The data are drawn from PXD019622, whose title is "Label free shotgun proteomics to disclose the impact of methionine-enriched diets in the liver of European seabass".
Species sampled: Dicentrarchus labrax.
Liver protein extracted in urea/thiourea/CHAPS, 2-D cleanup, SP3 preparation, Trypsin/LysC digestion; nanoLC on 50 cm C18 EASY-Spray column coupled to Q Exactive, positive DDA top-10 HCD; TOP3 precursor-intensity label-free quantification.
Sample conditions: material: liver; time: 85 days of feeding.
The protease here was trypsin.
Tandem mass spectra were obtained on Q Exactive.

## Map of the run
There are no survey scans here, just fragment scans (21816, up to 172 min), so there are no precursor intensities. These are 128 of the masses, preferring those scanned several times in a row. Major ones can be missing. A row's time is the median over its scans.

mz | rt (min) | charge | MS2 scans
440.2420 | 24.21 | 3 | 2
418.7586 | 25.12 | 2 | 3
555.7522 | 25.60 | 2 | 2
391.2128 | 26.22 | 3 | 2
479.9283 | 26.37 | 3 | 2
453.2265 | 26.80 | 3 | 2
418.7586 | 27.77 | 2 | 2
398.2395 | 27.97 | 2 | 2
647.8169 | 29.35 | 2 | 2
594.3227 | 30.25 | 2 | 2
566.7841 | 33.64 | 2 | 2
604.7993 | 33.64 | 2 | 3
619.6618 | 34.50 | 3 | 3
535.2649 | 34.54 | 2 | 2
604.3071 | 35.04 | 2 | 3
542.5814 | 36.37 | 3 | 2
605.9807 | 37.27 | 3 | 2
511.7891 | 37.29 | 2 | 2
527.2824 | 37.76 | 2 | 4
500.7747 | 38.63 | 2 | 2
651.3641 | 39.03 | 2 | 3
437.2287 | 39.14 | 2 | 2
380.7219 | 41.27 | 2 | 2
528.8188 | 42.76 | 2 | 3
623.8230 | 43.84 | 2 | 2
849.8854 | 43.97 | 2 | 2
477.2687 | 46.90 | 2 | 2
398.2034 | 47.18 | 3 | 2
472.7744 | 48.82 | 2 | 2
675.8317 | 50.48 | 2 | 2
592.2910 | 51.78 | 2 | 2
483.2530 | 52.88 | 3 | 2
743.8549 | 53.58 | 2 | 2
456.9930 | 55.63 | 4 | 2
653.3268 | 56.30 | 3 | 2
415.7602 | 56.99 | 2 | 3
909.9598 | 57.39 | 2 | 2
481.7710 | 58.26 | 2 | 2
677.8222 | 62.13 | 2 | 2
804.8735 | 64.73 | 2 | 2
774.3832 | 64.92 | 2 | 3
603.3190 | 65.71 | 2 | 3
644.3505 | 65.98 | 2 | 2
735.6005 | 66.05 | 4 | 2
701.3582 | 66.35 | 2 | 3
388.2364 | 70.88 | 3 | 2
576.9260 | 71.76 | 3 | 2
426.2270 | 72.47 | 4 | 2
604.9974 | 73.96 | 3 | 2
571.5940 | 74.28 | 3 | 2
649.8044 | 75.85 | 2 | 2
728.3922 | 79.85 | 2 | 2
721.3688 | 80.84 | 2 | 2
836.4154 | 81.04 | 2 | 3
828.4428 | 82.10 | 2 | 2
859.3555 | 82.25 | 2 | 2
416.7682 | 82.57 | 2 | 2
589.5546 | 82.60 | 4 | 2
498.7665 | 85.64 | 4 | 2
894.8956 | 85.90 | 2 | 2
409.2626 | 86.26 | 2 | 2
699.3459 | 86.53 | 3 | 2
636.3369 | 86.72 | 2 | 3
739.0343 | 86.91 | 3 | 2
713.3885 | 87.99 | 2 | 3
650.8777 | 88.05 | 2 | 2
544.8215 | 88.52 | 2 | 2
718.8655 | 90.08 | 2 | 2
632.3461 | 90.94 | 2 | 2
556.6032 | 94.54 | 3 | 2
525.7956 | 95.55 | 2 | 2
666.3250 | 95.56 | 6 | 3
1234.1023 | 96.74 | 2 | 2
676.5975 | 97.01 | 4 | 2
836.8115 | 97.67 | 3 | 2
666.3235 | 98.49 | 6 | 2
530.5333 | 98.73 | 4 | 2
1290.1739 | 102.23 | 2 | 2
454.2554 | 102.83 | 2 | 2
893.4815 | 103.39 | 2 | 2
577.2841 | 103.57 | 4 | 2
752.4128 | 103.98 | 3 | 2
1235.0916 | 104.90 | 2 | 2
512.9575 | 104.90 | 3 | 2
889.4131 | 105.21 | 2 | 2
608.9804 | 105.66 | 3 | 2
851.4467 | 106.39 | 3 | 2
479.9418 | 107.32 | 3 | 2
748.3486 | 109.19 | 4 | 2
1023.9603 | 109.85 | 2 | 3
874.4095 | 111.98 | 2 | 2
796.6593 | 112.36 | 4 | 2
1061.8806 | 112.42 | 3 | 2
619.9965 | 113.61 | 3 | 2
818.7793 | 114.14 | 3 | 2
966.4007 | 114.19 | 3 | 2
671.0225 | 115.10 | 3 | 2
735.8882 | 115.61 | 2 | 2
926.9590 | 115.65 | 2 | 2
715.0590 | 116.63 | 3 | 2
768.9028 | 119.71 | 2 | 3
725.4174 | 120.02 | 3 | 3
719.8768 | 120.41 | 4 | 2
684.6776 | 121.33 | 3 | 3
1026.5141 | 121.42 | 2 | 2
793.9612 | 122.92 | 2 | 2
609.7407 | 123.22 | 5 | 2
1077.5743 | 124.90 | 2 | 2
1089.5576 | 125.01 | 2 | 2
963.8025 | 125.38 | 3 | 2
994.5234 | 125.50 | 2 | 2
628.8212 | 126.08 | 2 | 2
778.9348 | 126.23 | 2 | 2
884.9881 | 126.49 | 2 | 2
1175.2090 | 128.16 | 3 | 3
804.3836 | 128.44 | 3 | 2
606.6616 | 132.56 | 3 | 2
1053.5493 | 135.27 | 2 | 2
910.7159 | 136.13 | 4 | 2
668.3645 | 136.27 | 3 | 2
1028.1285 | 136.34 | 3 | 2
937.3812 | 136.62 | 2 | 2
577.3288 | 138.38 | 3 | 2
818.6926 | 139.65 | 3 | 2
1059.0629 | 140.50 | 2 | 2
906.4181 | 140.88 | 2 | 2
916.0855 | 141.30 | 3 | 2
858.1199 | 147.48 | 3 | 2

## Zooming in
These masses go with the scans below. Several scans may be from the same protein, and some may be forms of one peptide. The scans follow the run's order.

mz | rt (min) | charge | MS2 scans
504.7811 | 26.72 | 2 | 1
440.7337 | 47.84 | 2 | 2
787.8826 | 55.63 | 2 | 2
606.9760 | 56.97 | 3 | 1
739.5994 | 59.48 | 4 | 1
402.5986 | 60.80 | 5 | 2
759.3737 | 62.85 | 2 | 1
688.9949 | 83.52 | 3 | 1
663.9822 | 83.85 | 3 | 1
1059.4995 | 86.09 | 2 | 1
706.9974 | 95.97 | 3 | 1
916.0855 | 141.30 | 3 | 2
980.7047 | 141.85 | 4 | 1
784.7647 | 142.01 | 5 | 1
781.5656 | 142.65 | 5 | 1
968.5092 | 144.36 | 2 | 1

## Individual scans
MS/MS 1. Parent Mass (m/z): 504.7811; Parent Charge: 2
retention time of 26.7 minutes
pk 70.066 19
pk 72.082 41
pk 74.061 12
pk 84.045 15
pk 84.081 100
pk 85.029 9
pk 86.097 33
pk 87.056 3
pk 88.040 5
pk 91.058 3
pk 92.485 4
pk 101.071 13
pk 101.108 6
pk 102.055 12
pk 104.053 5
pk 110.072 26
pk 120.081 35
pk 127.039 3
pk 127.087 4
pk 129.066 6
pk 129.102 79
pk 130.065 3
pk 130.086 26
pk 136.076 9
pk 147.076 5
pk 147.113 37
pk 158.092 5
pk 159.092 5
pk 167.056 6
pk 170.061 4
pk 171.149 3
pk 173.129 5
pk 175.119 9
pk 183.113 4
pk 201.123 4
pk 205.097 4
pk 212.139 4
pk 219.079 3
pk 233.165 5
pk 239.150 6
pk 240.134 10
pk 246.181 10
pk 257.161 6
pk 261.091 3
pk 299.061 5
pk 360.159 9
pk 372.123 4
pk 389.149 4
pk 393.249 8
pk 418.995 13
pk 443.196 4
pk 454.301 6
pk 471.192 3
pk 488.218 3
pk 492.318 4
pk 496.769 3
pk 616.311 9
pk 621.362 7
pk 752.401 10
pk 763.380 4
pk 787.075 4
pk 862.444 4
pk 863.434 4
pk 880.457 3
Likeliest peptide: KQMEVFVK, probability 99%
Assigned peaks: 72.08 = immonium V, 84.05 = immonium E-H2O, 84.08 = immonium K-NH3, 101.07 = immonium Q, 101.11 = a(1), 102.06 = immonium E, 104.05 = immonium M, 120.08 = immonium F, 129.10 = y(1)-H2O, 130.09 = y(1)-NH3, 147.11 = y(1), 239.15 = b(2)-H2O, 240.13 = b(2)-NH3, 246.18 = y(2), 257.16 = b(2), 360.16 = internal-MEV, 389.15 = internal-QME, 393.25 = y(3), 488.22 = internal-QMEV, 492.32 = y(4), 616.31 = b(5), 621.36 = y(5), 752.40 = y(6), 763.38 = b(6), 862.44 = b(7), 863.43 = y(7)-NH3, 880.46 = y(7)

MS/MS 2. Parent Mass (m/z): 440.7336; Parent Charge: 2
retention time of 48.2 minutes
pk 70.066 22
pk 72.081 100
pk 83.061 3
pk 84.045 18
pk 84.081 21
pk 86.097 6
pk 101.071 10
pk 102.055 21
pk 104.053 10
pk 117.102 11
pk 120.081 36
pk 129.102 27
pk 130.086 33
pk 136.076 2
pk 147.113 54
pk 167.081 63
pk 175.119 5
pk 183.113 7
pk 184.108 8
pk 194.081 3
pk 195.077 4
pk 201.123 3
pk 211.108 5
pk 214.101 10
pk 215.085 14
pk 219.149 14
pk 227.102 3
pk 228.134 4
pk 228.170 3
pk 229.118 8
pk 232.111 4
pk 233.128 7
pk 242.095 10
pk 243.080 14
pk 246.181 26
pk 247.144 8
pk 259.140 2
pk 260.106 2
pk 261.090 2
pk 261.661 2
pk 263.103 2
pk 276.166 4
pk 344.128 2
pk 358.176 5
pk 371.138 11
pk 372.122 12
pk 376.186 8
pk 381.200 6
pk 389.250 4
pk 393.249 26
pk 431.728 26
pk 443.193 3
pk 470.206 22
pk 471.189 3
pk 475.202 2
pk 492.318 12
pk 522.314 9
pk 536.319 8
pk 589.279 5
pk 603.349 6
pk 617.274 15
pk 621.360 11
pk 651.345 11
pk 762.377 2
Against scan 1, the neutral mass is about 128.09 Da lighter. Shared peaks include that scan's y(1), y(2), y(3), y(4) and y(5).
Likeliest peptide: QMEVFVK, probability 99%
Assigned peaks: 72.08 = immonium V, 84.05 = immonium E-H2O, 84.08 = immonium K-NH3, 101.07 = a(1), 102.06 = immonium E, 104.05 = immonium M, 120.08 = immonium F, 129.10 = y(1)-H2O, 130.09 = y(1)-NH3, 147.11 = y(1), 201.12 = internal-EV-CO, 211.11 = internal-EV-H2O, 219.15 = internal-VF-CO, 228.17 = y(2)-H2O, 229.12 = internal-EV, 232.11 = a(2), 242.10 = b(2)-H2O, 243.08 = b(2)-NH3, 246.18 = y(2), 247.14 = internal-VF, 260.11 = b(2), 261.09 = internal-ME, 358.18 = internal-EVF-H2O, 371.14 = b(3)-H2O, 372.12 = b(3)-NH3, 376.19 = internal-EVF, 393.25 = y(3), 431.73 = parent-H2O^2, 470.21 = b(4)-H2O, 471.19 = b(4)-NH3, 492.32 = y(4), 603.35 = y(5)-H2O, 617.27 = b(5)-H2O, 621.36 = y(5)

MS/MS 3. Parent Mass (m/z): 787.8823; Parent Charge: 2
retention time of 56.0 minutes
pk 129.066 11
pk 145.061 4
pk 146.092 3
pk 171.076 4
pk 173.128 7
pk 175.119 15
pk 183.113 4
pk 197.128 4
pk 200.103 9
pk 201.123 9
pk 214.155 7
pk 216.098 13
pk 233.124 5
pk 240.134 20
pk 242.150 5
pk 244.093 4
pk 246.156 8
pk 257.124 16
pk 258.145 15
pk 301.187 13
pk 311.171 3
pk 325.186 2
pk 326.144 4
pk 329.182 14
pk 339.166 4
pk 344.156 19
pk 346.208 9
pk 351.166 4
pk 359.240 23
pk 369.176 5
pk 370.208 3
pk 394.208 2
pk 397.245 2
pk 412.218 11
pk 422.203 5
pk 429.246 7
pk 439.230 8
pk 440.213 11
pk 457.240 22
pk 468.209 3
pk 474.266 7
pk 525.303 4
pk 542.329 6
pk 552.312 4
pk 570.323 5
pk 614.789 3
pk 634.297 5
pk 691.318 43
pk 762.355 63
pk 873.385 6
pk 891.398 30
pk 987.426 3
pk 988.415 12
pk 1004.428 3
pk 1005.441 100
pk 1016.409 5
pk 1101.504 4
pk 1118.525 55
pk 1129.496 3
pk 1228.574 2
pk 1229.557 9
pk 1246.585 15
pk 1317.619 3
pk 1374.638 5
Likeliest peptide: LSGAQINEAGC[Carbamidomethyl]DLAR, probability 99%
Assigned peaks: 129.07 = internal-GA, 145.06 = internal-SG, 173.13 = a(2), 175.12 = y(1), 183.11 = b(2)-H2O, 200.10 = internal-AQ, 201.12 = b(2), 214.16 = internal-QI-CO, 216.10 = internal-SGA, 240.13 = b(3)-H2O, 242.15 = internal-QI, 244.09 = internal-NE, 246.16 = y(2), 257.12 = internal-GAQ, 258.15 = b(3), 301.19 = a(4), 311.17 = b(4)-H2O, 329.18 = b(4), 344.16 = internal-SGAQ, 359.24 = y(3), 370.21 = internal-GAQI, 429.25 = a(5), 439.23 = b(5)-H2O, 440.21 = b(5)-NH3, 457.24 = b(5), 474.27 = y(4), 542.33 = a(6), 552.31 = b(6)-H2O, 570.32 = b(6), 614.79 = y(11)-H2O^2, 634.30 = y(5), 691.32 = y(6), 762.36 = y(7), 873.39 = y(8)-H2O, 891.40 = y(8), 987.43 = y(9)-H2O, 988.42 = y(9)-NH3, 1005.44 = y(9), 1101.50 = b(11), 1118.53 = y(10), 1228.57 = y(11)-H2O, 1229.56 = y(11)-NH3, 1246.59 = y(11), 1317.62 = y(12), 1374.64 = y(13)

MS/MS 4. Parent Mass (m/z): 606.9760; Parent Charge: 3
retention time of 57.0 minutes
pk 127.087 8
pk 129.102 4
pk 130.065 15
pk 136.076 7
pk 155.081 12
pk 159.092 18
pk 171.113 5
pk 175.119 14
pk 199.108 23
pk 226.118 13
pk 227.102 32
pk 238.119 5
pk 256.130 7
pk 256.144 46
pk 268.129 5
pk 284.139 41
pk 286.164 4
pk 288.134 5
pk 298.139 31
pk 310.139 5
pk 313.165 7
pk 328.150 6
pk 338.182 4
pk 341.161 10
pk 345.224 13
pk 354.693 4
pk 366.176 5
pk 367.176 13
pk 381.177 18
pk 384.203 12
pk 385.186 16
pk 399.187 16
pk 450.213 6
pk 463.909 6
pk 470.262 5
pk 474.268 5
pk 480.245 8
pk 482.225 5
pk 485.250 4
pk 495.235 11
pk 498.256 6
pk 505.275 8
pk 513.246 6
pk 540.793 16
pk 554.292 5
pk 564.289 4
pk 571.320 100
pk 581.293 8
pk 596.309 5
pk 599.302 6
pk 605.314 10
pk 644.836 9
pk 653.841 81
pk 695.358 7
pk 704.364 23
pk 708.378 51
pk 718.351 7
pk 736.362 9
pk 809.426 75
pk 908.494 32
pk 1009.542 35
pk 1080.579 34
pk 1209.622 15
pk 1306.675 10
Likeliest peptide: AGPWTPEATVTHPEAVR, probability 99%
Assigned peaks: 127.09 = internal-GP-CO, 155.08 = internal-GP, 159.09 = immonium W, 171.11 = internal-AV, 175.12 = y(1), 199.11 = internal-TP, 226.12 = b(3), 227.10 = internal-PE, 256.14 = internal-PW-CO, 284.14 = internal-PW, 286.16 = y(5)^2, 288.13 = internal-WT, 298.14 = internal-PEA, 310.14 = internal-TPE-H2O, 328.15 = internal-TPE, 338.18 = internal-VTH, 341.16 = internal-GPW, 345.22 = y(3), 354.69 = y(6)^2, 367.18 = internal-PWT-H2O, 385.19 = internal-PWT, 399.19 = internal-TPEA, 474.27 = y(4), 485.25 = a(5), 495.24 = b(5)-H2O, 498.26 = internal-PEATV, 505.28 = y(9)^2, 513.25 = b(5), 540.79 = y(10)^2, 554.29 = y(5)-NH3, 564.29 = y(15)^3, 571.32 = y(5), 596.31 = y(11)-H2O^2, 599.30 = internal-PEATVT, 605.31 = y(11)^2, 644.84 = y(12)-H2O^2, 653.84 = y(12)^2, 695.36 = y(13)-H2O^2, 704.36 = y(13)^2, 708.38 = y(6), 809.43 = y(7), 908.49 = y(8), 1009.54 = y(9), 1080.58 = y(10), 1209.62 = y(11), 1306.68 = y(12)

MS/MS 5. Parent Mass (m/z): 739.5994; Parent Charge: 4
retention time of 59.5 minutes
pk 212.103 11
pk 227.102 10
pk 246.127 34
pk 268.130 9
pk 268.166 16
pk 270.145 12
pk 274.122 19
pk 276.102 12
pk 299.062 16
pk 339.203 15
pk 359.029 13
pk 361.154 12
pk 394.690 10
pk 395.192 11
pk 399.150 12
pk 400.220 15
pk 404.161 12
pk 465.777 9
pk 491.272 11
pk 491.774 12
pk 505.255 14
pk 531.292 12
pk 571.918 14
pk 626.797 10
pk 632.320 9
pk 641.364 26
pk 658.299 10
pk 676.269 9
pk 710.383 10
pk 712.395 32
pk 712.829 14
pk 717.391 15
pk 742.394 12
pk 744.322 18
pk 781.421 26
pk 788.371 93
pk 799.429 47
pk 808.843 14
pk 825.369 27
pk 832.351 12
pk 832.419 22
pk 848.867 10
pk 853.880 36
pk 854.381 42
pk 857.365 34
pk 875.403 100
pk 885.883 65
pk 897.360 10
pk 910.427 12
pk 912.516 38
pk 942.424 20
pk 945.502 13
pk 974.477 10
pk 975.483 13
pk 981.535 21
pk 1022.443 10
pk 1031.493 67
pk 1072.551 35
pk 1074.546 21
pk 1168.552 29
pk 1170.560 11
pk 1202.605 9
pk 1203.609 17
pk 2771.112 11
Likeliest peptide: TSGKPVAASLC[Carbamidomethyl]IGPEGDM[Oxidation]HGVSPGEC[Carbamidomethyl]AVR, probability 99%
Assigned peaks: 227.10 = internal-PE, 246.13 = internal-LC[Carbamidomethyl]-CO, 268.17 = internal-PVA, 274.12 = internal-LC[Carbamidomethyl], 339.20 = internal-PVAA, 361.15 = internal-SLC[Carbamidomethyl], 394.69 = y(7)^2, 399.15 = internal-PEGD, 400.22 = b(9)^2, 505.26 = y(4), 571.92 = y(16)^3, 641.36 = b(7), 658.30 = y(12)^2, 712.40 = b(8), 744.32 = y(14)^2, 781.42 = b(9)-H2O, 788.37 = y(7), 799.43 = b(9), 808.84 = y(15)^2, 825.37 = y(16)-CH4SO^2, 848.87 = y(16)-NH3^2, 853.88 = y(17)-CH4SO^2, 854.38 = y(17)-CH4SO^2 13C, 857.37 = y(16)^2, 875.40 = y(8), 885.88 = y(17)^2, 910.43 = y(18)-CH4SO^2, 912.52 = b(10), 942.42 = y(18)^2, 974.48 = y(9), 975.48 = y(9) 13C, 1022.44 = y(19)^2, 1031.49 = y(10), 1072.55 = b(11), 1168.55 = y(11)

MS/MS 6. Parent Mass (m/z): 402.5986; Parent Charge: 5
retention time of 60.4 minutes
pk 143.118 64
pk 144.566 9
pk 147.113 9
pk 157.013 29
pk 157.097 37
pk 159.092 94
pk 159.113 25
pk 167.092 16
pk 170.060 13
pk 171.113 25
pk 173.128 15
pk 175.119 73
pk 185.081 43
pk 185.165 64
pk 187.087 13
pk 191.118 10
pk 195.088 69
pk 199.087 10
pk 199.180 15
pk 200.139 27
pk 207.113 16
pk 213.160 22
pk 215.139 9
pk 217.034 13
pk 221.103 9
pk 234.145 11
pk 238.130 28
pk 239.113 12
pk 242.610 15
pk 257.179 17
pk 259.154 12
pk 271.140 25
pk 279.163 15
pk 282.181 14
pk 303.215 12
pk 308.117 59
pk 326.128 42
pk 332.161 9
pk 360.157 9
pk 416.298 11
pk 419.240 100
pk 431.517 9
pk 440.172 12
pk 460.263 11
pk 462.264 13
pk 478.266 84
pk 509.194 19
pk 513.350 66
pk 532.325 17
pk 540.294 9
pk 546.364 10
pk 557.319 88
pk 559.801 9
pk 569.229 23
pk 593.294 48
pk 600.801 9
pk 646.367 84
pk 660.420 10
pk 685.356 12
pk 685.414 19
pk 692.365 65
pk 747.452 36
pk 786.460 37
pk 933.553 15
Likeliest peptide: HGMWGAGLEM[Oxidation]HTKPWVR, probability 99%
Assigned peaks: 159.09 = immonium W, 167.09 = a(2), 175.12 = y(1), 195.09 = b(2), 279.16 = y(4)^2, 308.12 = b(3)-H2O, 326.13 = b(3), 460.26 = y(3), 462.26 = y(7)^2, 540.29 = y(4)-NH3, 557.32 = y(4), 569.23 = b(5), 685.36 = y(11)^2, 685.41 = y(5), 786.46 = y(6)
Another precursor seems to contribute: GVNIPFR, 2+, precursor 401.73. Ions: 157.10 = b(2), 271.14 = b(3), 419.24 = y(3), 532.33 = y(4), 646.37 = y(5)

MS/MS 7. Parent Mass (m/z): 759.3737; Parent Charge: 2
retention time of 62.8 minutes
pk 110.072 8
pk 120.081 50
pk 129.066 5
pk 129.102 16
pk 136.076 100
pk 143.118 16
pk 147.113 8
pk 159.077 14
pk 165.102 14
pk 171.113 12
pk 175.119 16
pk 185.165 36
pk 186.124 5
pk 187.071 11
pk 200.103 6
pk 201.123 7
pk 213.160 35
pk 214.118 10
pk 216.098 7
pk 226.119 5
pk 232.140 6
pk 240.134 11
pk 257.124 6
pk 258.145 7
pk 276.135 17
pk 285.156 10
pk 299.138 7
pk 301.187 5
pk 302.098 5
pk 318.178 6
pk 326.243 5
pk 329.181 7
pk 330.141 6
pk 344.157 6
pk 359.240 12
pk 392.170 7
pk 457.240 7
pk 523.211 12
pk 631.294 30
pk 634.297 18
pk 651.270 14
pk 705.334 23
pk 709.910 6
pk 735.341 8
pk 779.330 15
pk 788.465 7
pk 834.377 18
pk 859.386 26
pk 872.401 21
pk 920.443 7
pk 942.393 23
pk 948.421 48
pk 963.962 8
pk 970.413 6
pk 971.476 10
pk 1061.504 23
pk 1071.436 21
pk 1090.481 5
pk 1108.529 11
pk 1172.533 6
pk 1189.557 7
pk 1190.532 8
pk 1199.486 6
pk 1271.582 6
Against scan 3, this peptide measures about 57.02 Da lighter. The peaks in common include that scan's b(2), b(3), b(4), b(5), y(1) and y(3). Moved by the same mass: scan 3's y(6) to 634.30, y(7) to 705.33, y(8) to 834.38, y(9) to 948.42, y(10) to 1061.50.
Likeliest peptide: LSGAQINEAGCDLAR, probability 99%
Assigned peaks: 175.12 = y(1), 201.12 = b(2), 216.10 = internal-SGA, 240.13 = b(3)-H2O, 257.12 = internal-GAQ, 258.15 = b(3), 301.19 = a(4), 329.18 = b(4), 344.16 = internal-SGAQ, 359.24 = y(3), 457.24 = b(5), 634.30 = y(6), 705.33 = y(7), 834.38 = y(8), 948.42 = y(9), 1061.50 = y(10), 1172.53 = y(11)-NH3, 1189.56 = y(11)

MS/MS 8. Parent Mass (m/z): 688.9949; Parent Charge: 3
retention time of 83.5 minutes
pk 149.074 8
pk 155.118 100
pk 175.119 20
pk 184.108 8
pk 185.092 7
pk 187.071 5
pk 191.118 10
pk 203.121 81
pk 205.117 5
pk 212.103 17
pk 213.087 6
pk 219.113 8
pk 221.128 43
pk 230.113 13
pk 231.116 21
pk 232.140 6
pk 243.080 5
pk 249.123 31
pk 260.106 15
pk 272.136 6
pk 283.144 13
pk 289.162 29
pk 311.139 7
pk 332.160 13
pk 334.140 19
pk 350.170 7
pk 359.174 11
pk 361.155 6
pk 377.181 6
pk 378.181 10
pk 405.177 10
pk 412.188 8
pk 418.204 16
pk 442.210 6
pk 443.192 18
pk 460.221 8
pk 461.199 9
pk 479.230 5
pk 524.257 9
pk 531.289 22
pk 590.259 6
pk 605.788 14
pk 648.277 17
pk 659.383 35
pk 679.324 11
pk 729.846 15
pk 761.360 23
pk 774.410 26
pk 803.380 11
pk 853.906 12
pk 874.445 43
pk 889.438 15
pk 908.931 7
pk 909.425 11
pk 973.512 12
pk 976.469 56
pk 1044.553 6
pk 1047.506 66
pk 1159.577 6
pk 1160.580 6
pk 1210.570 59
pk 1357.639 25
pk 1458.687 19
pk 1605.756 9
Likeliest peptide: VMQTFTFYASDDKLENR, probability 99%
Assigned peaks: 175.12 = y(1), 203.12 = a(2), 212.10 = internal-QT-H2O, 221.13 = internal-TF-CO, 230.11 = internal-QT, 231.12 = b(2), 249.12 = internal-TF, 260.11 = internal-MQ, 272.14 = y(2)-NH3, 283.14 = internal-FY-CO, 289.16 = y(2), 311.14 = internal-FY, 332.16 = internal-TFT-H2O, 350.17 = internal-TFT, 359.17 = b(3), 361.16 = internal-MQT, 377.18 = internal-QTF, 412.19 = internal-TFY, 418.20 = y(3), 442.21 = b(4)-H2O, 443.19 = b(4)-NH3, 460.22 = b(4), 524.26 = y(9)^2, 531.29 = y(4), 590.26 = b(5)-NH3, 605.79 = y(10)^2, 659.38 = y(5), 679.32 = y(11)^2, 729.85 = y(12)^2, 774.41 = y(6), 803.38 = y(13)^2, 853.91 = y(14)^2, 889.44 = y(7), 908.93 = y(15)-H2O^2, 909.43 = y(15)-NH3^2, 976.47 = y(8), 1047.51 = y(9), 1210.57 = y(10), 1357.64 = y(11), 1458.69 = y(12), 1605.76 = y(13)

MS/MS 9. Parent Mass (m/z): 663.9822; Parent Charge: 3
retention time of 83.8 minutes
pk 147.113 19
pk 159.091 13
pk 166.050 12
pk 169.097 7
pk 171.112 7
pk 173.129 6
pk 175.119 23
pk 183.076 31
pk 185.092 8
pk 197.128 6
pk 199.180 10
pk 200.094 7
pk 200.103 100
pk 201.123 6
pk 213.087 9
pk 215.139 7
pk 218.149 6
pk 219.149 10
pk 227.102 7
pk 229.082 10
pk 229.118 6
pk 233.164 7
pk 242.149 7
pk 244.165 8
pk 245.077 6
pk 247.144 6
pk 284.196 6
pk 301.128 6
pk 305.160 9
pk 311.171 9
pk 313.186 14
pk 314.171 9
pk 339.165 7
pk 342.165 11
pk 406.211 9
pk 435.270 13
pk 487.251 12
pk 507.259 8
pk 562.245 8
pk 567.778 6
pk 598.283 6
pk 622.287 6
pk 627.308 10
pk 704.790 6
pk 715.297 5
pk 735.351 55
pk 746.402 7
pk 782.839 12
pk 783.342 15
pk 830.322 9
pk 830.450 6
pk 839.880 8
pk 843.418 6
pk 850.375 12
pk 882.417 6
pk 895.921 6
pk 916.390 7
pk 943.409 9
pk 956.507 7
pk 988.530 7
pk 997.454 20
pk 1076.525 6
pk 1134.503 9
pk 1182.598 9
Likeliest peptide: AQIIGVNC[Carbamidomethyl]HFDPMTC[Carbamidomethyl]VK, probability 99%
Assigned peaks: 147.11 = y(1), 171.11 = internal-IG, 183.08 = b(2)-NH3, 185.09 = internal-DP-CO, 200.10 = b(2), 213.09 = internal-DP, 242.15 = internal-QI, 284.20 = internal-IIG, 313.19 = b(3), 406.21 = y(3), 507.26 = y(4), 704.79 = y(11)^2, 735.35 = y(6), 782.84 = y(13)^2, 783.34 = y(13)^2 13C, 850.38 = y(7), 895.92 = y(15)^2, 997.45 = y(8), 1134.50 = y(9)

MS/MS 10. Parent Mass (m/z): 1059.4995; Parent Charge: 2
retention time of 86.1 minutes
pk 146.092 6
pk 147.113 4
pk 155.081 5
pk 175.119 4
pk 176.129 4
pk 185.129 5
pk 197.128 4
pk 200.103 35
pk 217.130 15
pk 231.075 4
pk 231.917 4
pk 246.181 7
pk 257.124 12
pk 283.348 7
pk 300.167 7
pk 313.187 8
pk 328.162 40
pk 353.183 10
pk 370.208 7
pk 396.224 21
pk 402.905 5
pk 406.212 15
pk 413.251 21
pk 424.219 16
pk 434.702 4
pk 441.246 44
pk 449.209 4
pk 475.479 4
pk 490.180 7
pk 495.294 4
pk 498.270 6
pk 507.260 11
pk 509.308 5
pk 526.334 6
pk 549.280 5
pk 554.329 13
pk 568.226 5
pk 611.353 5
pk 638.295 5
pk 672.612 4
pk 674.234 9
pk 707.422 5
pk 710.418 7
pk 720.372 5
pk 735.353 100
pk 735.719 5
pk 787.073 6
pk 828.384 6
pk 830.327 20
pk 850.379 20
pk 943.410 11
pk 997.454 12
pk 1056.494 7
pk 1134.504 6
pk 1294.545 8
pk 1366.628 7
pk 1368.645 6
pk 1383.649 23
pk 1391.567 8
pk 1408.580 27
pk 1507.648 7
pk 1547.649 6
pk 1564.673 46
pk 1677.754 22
Against scan 9, the neutral mass is about 128.06 Da heavier. Shared peaks include scan 9's y(1), y(3), y(4), y(6), y(7), y(8) and y(9). Shifted by that mass: that scan's b(2) to 328.16 (b(4) here), b(3) to 441.25 (b(5) here).
Likeliest peptide: AGAQIIGVNC[Carbamidomethyl]HFDPMTC[Carbamidomethyl]VK, probability 99%
Assigned peaks: 147.11 = y(1), 200.10 = b(3), 246.18 = y(2), 257.12 = internal-GAQ, 300.17 = a(4), 313.19 = internal-AQI, 328.16 = b(4), 370.21 = internal-GAQI, 406.21 = y(3), 413.25 = a(5), 424.22 = b(5)-NH3, 441.25 = b(5), 490.18 = internal-PMTC[Carbamidomethyl], 507.26 = y(4), 526.33 = a(6), 554.33 = b(6), 611.35 = b(7), 638.30 = y(5), 710.42 = b(8), 735.35 = y(6), 850.38 = y(7), 997.45 = y(8), 1134.50 = y(9), 1294.55 = y(10), 1366.63 = b(13)-NH3, 1383.65 = b(13), 1408.58 = y(11), 1507.65 = y(12), 1547.65 = y(13)-NH3, 1564.67 = y(13), 1677.75 = y(14)

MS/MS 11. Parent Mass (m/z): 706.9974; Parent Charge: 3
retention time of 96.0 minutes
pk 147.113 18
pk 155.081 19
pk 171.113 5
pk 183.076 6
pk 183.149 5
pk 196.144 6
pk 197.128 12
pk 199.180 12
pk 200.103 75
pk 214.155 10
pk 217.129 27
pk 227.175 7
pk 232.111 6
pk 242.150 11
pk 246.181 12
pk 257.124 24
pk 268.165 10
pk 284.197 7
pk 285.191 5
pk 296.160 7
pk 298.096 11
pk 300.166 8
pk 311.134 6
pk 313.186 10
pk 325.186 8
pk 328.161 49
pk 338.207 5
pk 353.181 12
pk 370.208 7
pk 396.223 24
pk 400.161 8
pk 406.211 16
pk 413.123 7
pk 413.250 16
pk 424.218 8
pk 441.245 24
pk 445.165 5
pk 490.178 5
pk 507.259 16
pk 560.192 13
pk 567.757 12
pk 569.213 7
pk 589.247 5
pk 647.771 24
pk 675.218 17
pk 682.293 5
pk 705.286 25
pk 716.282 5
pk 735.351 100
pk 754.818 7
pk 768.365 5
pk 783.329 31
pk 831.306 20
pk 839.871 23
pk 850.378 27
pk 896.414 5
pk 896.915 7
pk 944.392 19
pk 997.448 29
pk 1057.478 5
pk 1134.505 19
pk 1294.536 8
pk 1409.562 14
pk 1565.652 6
Relative to scan 10, this peptide measures about 0.99 Da heavier. Recurring here: scan 10's y(2), y(3), y(4), y(6), y(7), y(8), y(9) and y(10). Moved by the same mass: scan 10's y(11) to 1409.56, y(13) to 1565.65.
Likeliest peptide: AGAQIIGVN[Deamidated]C[Carbamidomethyl]HFDPMTC[Carbamidomethyl]VK, probability 99%
Assigned peaks: 147.11 = y(1), 171.11 = internal-IG, 199.18 = internal-II-CO, 200.10 = b(3), 214.16 = internal-QI-CO, 227.18 = internal-II, 242.15 = internal-QI, 246.18 = y(2), 257.12 = internal-GAQ, 284.20 = internal-IIG, 298.10 = internal-C[Carbamidomethyl]H, 300.17 = a(4), 311.13 = b(4)-NH3, 313.19 = internal-AQI, 328.16 = b(4), 370.21 = internal-GAQI, 400.16 = internal-HFD, 406.21 = y(3), 413.12 = internal-N[Deamidated]C[Carbamidomethyl]H, 413.25 = a(5), 424.22 = b(5)-NH3, 441.25 = b(5), 445.17 = internal-C[Carbamidomethyl]HF, 490.18 = internal-PMTC[Carbamidomethyl], 507.26 = y(4), 560.19 = internal-N[Deamidated]C[Carbamidomethyl]HF, 567.76 = y(9)^2, 589.25 = internal-PMTC[Carbamidomethyl]V, 647.77 = y(10)^2, 705.29 = y(11)^2, 735.35 = y(6), 754.82 = y(12)^2, 783.33 = y(13)^2, 839.87 = y(14)^2, 850.38 = y(7), 896.41 = y(15)^2, 896.92 = y(15)^2 13C, 997.45 = y(8), 1134.51 = y(9), 1294.54 = y(10), 1409.56 = y(11), 1565.65 = y(13)

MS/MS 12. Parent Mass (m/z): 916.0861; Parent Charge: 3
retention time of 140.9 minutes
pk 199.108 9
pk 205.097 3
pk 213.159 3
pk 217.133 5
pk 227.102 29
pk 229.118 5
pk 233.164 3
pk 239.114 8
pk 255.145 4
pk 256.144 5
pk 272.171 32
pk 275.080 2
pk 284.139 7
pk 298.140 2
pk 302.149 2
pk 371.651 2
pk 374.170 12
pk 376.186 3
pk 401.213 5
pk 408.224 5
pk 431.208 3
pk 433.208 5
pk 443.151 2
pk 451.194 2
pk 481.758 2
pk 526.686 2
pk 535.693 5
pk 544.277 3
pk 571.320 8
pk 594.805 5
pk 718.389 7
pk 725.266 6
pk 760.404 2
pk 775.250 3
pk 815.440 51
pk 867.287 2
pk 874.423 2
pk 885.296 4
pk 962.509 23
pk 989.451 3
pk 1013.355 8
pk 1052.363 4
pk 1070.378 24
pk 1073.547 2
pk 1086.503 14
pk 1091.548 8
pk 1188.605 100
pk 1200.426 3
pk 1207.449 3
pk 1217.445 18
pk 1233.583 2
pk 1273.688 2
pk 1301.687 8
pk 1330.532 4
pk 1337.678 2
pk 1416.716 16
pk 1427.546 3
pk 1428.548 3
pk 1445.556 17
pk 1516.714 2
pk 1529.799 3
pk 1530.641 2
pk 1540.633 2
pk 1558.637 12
Likeliest peptide: HTPDC[Carbamidomethyl]NC[Carbamidomethyl]QGFIDLPEFPFGLEPR, probability 99%
Assigned peaks: 199.11 = internal-TP, 205.10 = internal-GF, 227.10 = internal-PE, 229.12 = internal-ID, 239.11 = b(2), 255.15 = y(2)-NH3, 272.17 = y(2), 275.08 = internal-C[Carbamidomethyl]N, 302.15 = internal-PFG, 374.17 = internal-PEF, 376.19 = internal-FID, 401.21 = y(3), 408.22 = y(7)^2, 433.21 = internal-GFID, 443.15 = b(7)^2, 451.19 = b(4), 481.76 = y(8)^2, 526.69 = b(9)-H2O^2, 535.69 = b(9)^2, 544.28 = internal-PFGLE, 571.32 = y(5), 594.81 = y(10)^2, 718.39 = y(6), 725.27 = b(6), 775.25 = internal-PDC[Carbamidomethyl]NC[Carbamidomethyl]Q, 815.44 = y(7), 867.29 = b(7)-H2O, 885.30 = b(7), 962.51 = y(8), 1013.36 = b(8), 1052.36 = b(9)-H2O, 1070.38 = b(9), 1073.55 = y(9)-H2O, 1091.55 = y(9), 1188.61 = y(10), 1200.43 = b(10)-NH3, 1217.45 = b(10), 1301.69 = y(11), 1330.53 = b(11), 1416.72 = y(12), 1427.55 = b(12)-H2O, 1428.55 = b(12)-H2O 13C, 1445.56 = b(12), 1529.80 = y(13), 1530.64 = a(13), 1540.63 = b(13)-H2O, 1558.64 = b(13)

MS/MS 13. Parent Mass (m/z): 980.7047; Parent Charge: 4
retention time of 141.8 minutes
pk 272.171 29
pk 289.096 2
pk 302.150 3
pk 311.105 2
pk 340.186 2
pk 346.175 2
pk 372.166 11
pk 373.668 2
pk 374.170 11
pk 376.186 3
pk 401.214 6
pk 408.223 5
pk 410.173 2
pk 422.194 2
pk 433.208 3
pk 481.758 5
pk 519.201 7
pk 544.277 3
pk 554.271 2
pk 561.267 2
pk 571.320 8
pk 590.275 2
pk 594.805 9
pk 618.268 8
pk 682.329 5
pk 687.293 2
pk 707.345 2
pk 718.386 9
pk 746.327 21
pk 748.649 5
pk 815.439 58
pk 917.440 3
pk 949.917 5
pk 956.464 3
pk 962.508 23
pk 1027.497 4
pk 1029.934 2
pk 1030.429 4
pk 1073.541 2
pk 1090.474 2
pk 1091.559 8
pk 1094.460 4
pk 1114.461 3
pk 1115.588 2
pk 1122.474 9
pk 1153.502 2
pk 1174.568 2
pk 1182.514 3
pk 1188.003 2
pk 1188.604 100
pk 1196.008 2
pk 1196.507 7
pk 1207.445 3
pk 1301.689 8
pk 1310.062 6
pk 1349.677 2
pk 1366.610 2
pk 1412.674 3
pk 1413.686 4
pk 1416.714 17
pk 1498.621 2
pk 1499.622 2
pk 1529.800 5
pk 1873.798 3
Relative to scan 12, this peptide measures about 1173.55 Da heavier. The peaks in common include scan 12's y(8), y(8)^2, y(9), y(10), y(10)^2, y(11), y(12) and y(13). Moved by the same mass, divided by the ion's charge: scan 12's b(2) to 1412.67 (b(12) here), b(7)^2 to 1029.93 (b(17)^2 here), b(9)^2 to 1122.47 (b(19)^2 here).
Likeliest peptide: AHYM[Oxidation]VQPLAFHTPDC[Carbamidomethyl]NC[Carbamidomethyl]QGFIDLPEFPFGLEPR, probability 99%
Assigned peaks: 272.17 = y(2), 289.10 = internal-C[Carbamidomethyl]Q, 302.15 = internal-PFG, 311.11 = internal-YM[Oxidation], 340.19 = internal-LPE, 372.17 = b(3), 373.67 = b(6)^2, 374.17 = internal-PEF, 376.19 = internal-FID, 401.21 = y(3), 408.22 = y(7)^2, 410.17 = internal-YM[Oxidation]V, 422.19 = b(7)^2, 433.21 = internal-GFID, 481.76 = y(8)^2, 519.20 = b(4), 544.28 = internal-PFGLE, 554.27 = b(5)-CH4SO, 571.32 = y(5), 590.28 = a(5), 594.81 = y(10)^2, 618.27 = b(5), 682.33 = b(6)-CH4SO, 718.39 = y(6), 746.33 = b(6), 748.65 = b(19)^3, 815.44 = y(7), 949.92 = b(16)^2, 956.46 = b(8), 962.51 = y(8), 1027.50 = b(9), 1029.93 = b(17)^2, 1030.43 = b(17)^2 13C, 1073.54 = y(9)-H2O, 1091.56 = y(9), 1122.47 = b(19)^2, 1174.57 = b(10), 1188.60 = y(10), 1196.01 = b(20)^2, 1196.51 = b(20)^2 13C, 1301.69 = y(11), 1310.06 = b(22)^2, 1366.61 = b(23)^2, 1412.67 = b(12), 1413.69 = b(12) 13C, 1416.71 = y(12), 1529.80 = y(13)

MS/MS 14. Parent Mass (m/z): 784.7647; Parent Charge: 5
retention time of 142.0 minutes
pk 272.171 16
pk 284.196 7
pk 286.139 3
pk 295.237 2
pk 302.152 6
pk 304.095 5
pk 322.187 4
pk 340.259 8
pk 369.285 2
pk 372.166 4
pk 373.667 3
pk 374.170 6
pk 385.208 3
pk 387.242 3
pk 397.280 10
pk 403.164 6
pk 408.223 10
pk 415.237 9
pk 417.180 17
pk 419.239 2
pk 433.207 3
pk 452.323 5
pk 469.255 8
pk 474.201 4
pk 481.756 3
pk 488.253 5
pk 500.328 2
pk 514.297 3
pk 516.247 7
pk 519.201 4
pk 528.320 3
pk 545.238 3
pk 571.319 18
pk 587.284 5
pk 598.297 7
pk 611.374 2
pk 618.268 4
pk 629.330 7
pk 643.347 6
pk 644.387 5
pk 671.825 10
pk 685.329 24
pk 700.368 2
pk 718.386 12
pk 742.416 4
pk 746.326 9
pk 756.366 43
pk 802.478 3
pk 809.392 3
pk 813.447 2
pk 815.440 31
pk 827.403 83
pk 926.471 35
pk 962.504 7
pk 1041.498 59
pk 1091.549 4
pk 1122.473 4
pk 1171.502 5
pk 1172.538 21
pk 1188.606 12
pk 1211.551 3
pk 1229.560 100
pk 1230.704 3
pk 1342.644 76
Same neutral mass as scan 13, at another charge and at about the same time. The peaks in common include scan 13's y(5), y(6), y(7), y(7)^2, y(8), y(8)^2, y(9) and y(10).
Likeliest peptide: AHYM[Oxidation]VQPLAFHTPDC[Carbamidomethyl]NC[Carbamidomethyl]QGFIDLPEFPFGLEPR, probability 90%
Assigned peaks: 272.17 = y(2), 372.17 = b(3), 373.67 = b(6)^2, 408.22 = y(7)^2, 481.76 = y(8)^2, 514.30 = y(4), 519.20 = b(4), 571.32 = y(5), 618.27 = b(5), 718.39 = y(6), 746.33 = b(6), 815.44 = y(7), 962.50 = y(8), 1091.55 = y(9), 1122.47 = b(19)^2, 1188.61 = y(10)
Another precursor seems to contribute: IIIGMDVAASEFFR, 2+, precursor 784.91. Ions: 322.19 = y(2), 340.26 = b(3), 397.28 = b(4), 469.26 = y(3), 528.32 = b(5), 598.30 = y(4), 643.35 = b(6), 685.33 = y(5), 742.42 = b(7), 756.37 = y(6), 813.45 = b(8), 827.40 = y(7), 926.47 = y(8), 1041.50 = y(9), 1172.54 = y(10), 1229.56 = y(11), 1342.64 = y(12)

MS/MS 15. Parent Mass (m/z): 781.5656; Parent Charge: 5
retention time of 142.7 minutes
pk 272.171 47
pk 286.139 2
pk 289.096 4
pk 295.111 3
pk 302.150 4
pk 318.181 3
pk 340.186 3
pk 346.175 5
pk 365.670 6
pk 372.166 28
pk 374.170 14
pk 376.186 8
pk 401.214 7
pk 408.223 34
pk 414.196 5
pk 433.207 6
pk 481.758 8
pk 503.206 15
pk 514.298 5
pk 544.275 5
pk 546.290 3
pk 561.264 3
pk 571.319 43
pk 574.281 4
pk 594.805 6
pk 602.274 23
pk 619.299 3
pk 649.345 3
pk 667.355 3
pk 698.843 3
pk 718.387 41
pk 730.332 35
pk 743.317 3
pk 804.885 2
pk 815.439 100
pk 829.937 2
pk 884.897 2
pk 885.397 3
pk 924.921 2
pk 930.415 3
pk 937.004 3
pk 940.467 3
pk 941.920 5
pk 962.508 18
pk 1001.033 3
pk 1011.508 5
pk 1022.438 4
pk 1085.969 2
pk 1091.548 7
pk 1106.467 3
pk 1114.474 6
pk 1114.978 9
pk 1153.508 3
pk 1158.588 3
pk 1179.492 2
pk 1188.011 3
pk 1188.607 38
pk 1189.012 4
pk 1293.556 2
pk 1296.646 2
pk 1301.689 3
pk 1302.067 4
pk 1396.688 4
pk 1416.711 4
Compared with scan 14, this peptide measures about 16.00 Da lighter. Recurring here: scan 14's y(5), y(6), y(7), y(7)^2, y(8), y(8)^2, y(9) and y(10). Shifted by that mass, divided by the ion's charge: scan 14's b(4) to 503.21, b(5) to 602.27, b(6) to 730.33, b(6)^2 to 365.67, b(19)^2 to 1114.47.
Likeliest peptide: AHYMVQPLAFHTPDC[Carbamidomethyl]NC[Carbamidomethyl]QGFIDLPEFPFGLEPR, probability 99%
Assigned peaks: 272.17 = y(2), 289.10 = internal-C[Carbamidomethyl]Q, 295.11 = internal-YM, 302.15 = internal-PFG, 318.18 = internal-GFI, 340.19 = internal-LPE, 365.67 = b(6)^2, 372.17 = b(3), 374.17 = internal-PEF, 376.19 = internal-FID, 401.21 = y(3), 408.22 = y(7)^2, 414.20 = b(7)^2, 433.21 = internal-GFID, 481.76 = y(8)^2, 503.21 = b(4), 514.30 = y(4), 544.28 = internal-PFGLE, 571.32 = y(5), 574.28 = a(5), 594.81 = y(10)^2, 602.27 = b(5), 667.36 = internal-PLAFHT, 698.84 = b(12)^2, 718.39 = y(6), 730.33 = b(6), 743.32 = b(19)^3, 804.89 = b(14)^2, 815.44 = y(7), 829.94 = y(14)-H2O^2, 884.90 = b(15)^2, 885.40 = b(15)^2 13C, 940.47 = b(8), 941.92 = b(16)^2, 962.51 = y(8), 1011.51 = b(9), 1085.97 = b(18)^2, 1091.55 = y(9), 1114.47 = b(19)^2, 1114.98 = b(19)^2 13C, 1179.49 = b(20)-NH3^2, 1188.01 = b(20)^2, 1188.61 = y(10), 1293.56 = b(22)-NH3^2, 1301.69 = y(11), 1302.07 = b(22)^2, 1396.69 = b(12), 1416.71 = y(12)

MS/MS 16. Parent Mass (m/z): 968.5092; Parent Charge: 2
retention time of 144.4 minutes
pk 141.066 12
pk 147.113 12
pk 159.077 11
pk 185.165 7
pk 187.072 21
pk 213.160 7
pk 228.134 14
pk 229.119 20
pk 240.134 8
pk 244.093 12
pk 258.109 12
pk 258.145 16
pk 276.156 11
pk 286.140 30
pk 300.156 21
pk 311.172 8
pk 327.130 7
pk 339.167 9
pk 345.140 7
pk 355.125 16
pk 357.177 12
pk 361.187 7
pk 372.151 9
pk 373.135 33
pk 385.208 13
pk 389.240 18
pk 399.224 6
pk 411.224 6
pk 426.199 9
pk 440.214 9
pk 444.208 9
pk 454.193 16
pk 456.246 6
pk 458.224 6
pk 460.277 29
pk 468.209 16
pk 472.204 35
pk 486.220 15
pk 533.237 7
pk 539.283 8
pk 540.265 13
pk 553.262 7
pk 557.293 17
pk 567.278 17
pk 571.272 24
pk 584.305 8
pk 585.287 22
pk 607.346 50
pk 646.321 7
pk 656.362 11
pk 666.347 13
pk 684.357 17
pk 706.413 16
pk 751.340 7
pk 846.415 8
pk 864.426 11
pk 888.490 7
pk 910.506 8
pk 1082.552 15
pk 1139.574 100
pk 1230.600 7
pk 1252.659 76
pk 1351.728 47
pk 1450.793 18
Likeliest peptide: LDAGEVIVGDGGFVFALEK, probability 70% or LDAGEIVVGDGGFVFALEK, probability 5%
The order of two neighbouring residues is in doubt.
Assigned peaks (best match): 147.11 = y(1), 159.08 = internal-DA-CO, 185.17 = internal-VI-CO, 187.07 = internal-DA, 213.16 = internal-VI, 229.12 = b(2), 244.09 = internal-DAG, 258.11 = internal-AGE, 258.15 = y(2)-H2O, 276.16 = y(2), 286.14 = internal-GEV, 300.16 = b(3), 339.17 = b(4)-H2O, 357.18 = b(4), 361.19 = internal-GGFV, 373.14 = internal-DAGE, 385.21 = internal-IVGD, 389.24 = y(3), 399.22 = internal-GEVI, 458.22 = a(5), 460.28 = y(4), 468.21 = b(5)-H2O, 486.22 = b(5), 557.29 = a(6), 567.28 = b(6)-H2O, 585.29 = b(6), 607.35 = y(5), 706.41 = y(6), 910.51 = y(8), 1082.55 = y(10), 1139.57 = y(11), 1230.60 = b(13), 1351.73 = y(13), 1450.79 = y(14)

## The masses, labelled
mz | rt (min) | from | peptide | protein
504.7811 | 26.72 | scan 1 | KQMEVFVK | Hcy-binding domain-containing protein (A0A8C4IDY6)
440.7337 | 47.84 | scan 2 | QMEVFVK | Hcy-binding domain-containing protein (A0A8C4IDY6)
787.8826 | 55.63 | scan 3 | LSGAQINEAGC[Carbamidomethyl]DLAR | Hcy-binding domain-containing protein (A0A8C4IDY6)
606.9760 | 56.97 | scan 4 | AGPWTPEATVTHPEAVR | Hcy-binding domain-containing protein (A0A8C4IDY6)
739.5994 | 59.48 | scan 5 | TSGKPVAASLC[Carbamidomethyl]IGPEGDM[Oxidation]HGVSPGEC[Carbamidomethyl]AVR | Hcy-binding domain-containing protein (A0A8C4IDY6)
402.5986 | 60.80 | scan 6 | HGMWGAGLEM[Oxidation]HTKPWVR | Hcy-binding domain-containing protein (A0A8C4IDY6)
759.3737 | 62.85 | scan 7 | LSGAQINEAGCDLAR | Hcy-binding domain-containing protein (A0A8C4IDY6)
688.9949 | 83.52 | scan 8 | VMQTFTFYASDDKLENR | Hcy-binding domain-containing protein (A0A8C4IDY6)
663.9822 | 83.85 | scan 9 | AQIIGVNC[Carbamidomethyl]HFDPMTC[Carbamidomethyl]VK | Hcy-binding domain-containing protein (A0A8C4IDY6)
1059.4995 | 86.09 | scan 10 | AGAQIIGVNC[Carbamidomethyl]HFDPMTC[Carbamidomethyl]VK | Hcy-binding domain-containing protein (A0A8C4IDY6)
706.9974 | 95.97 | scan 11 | AGAQIIGVN[Deamidated]C[Carbamidomethyl]HFDPMTC[Carbamidomethyl]VK | Hcy-binding domain-containing protein (A0A8C4IDY6)
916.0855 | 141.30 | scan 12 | HTPDC[Carbamidomethyl]NC[Carbamidomethyl]QGFIDLPEFPFGLEPR | Hcy-binding domain-containing protein (A0A8C4IDY6)
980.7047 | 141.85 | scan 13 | AHYM[Oxidation]VQPLAFHTPDC[Carbamidomethyl]NC[Carbamidomethyl]QGFIDLPEFPFGLEPR | Hcy-binding domain-containing protein (A0A8C4IDY6)
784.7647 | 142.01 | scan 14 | AHYM[Oxidation]VQPLAFHTPDC[Carbamidomethyl]NC[Carbamidomethyl]QGFIDLPEFPFGLEPR | Hcy-binding domain-containing protein (A0A8C4IDY6)
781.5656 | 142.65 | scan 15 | AHYMVQPLAFHTPDC[Carbamidomethyl]NC[Carbamidomethyl]QGFIDLPEFPFGLEPR | Hcy-binding domain-containing protein (A0A8C4IDY6)
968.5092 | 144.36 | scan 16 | LDAGEVIVGDGGFVFALEK (uncertain) | -

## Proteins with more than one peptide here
- Scans 1, 2, 3, 4, 5, 6, 7, 8, 9, 10, 11, 12, 13, 14 and 15: 11 peptides of Hcy-binding domain-containing protein (A0A8C4IDY6). These scans cover residues 36-52, 65-81, 87-101, 136-143, 169-197, 201-219, 235-267 and 321-337 of its 401 residues.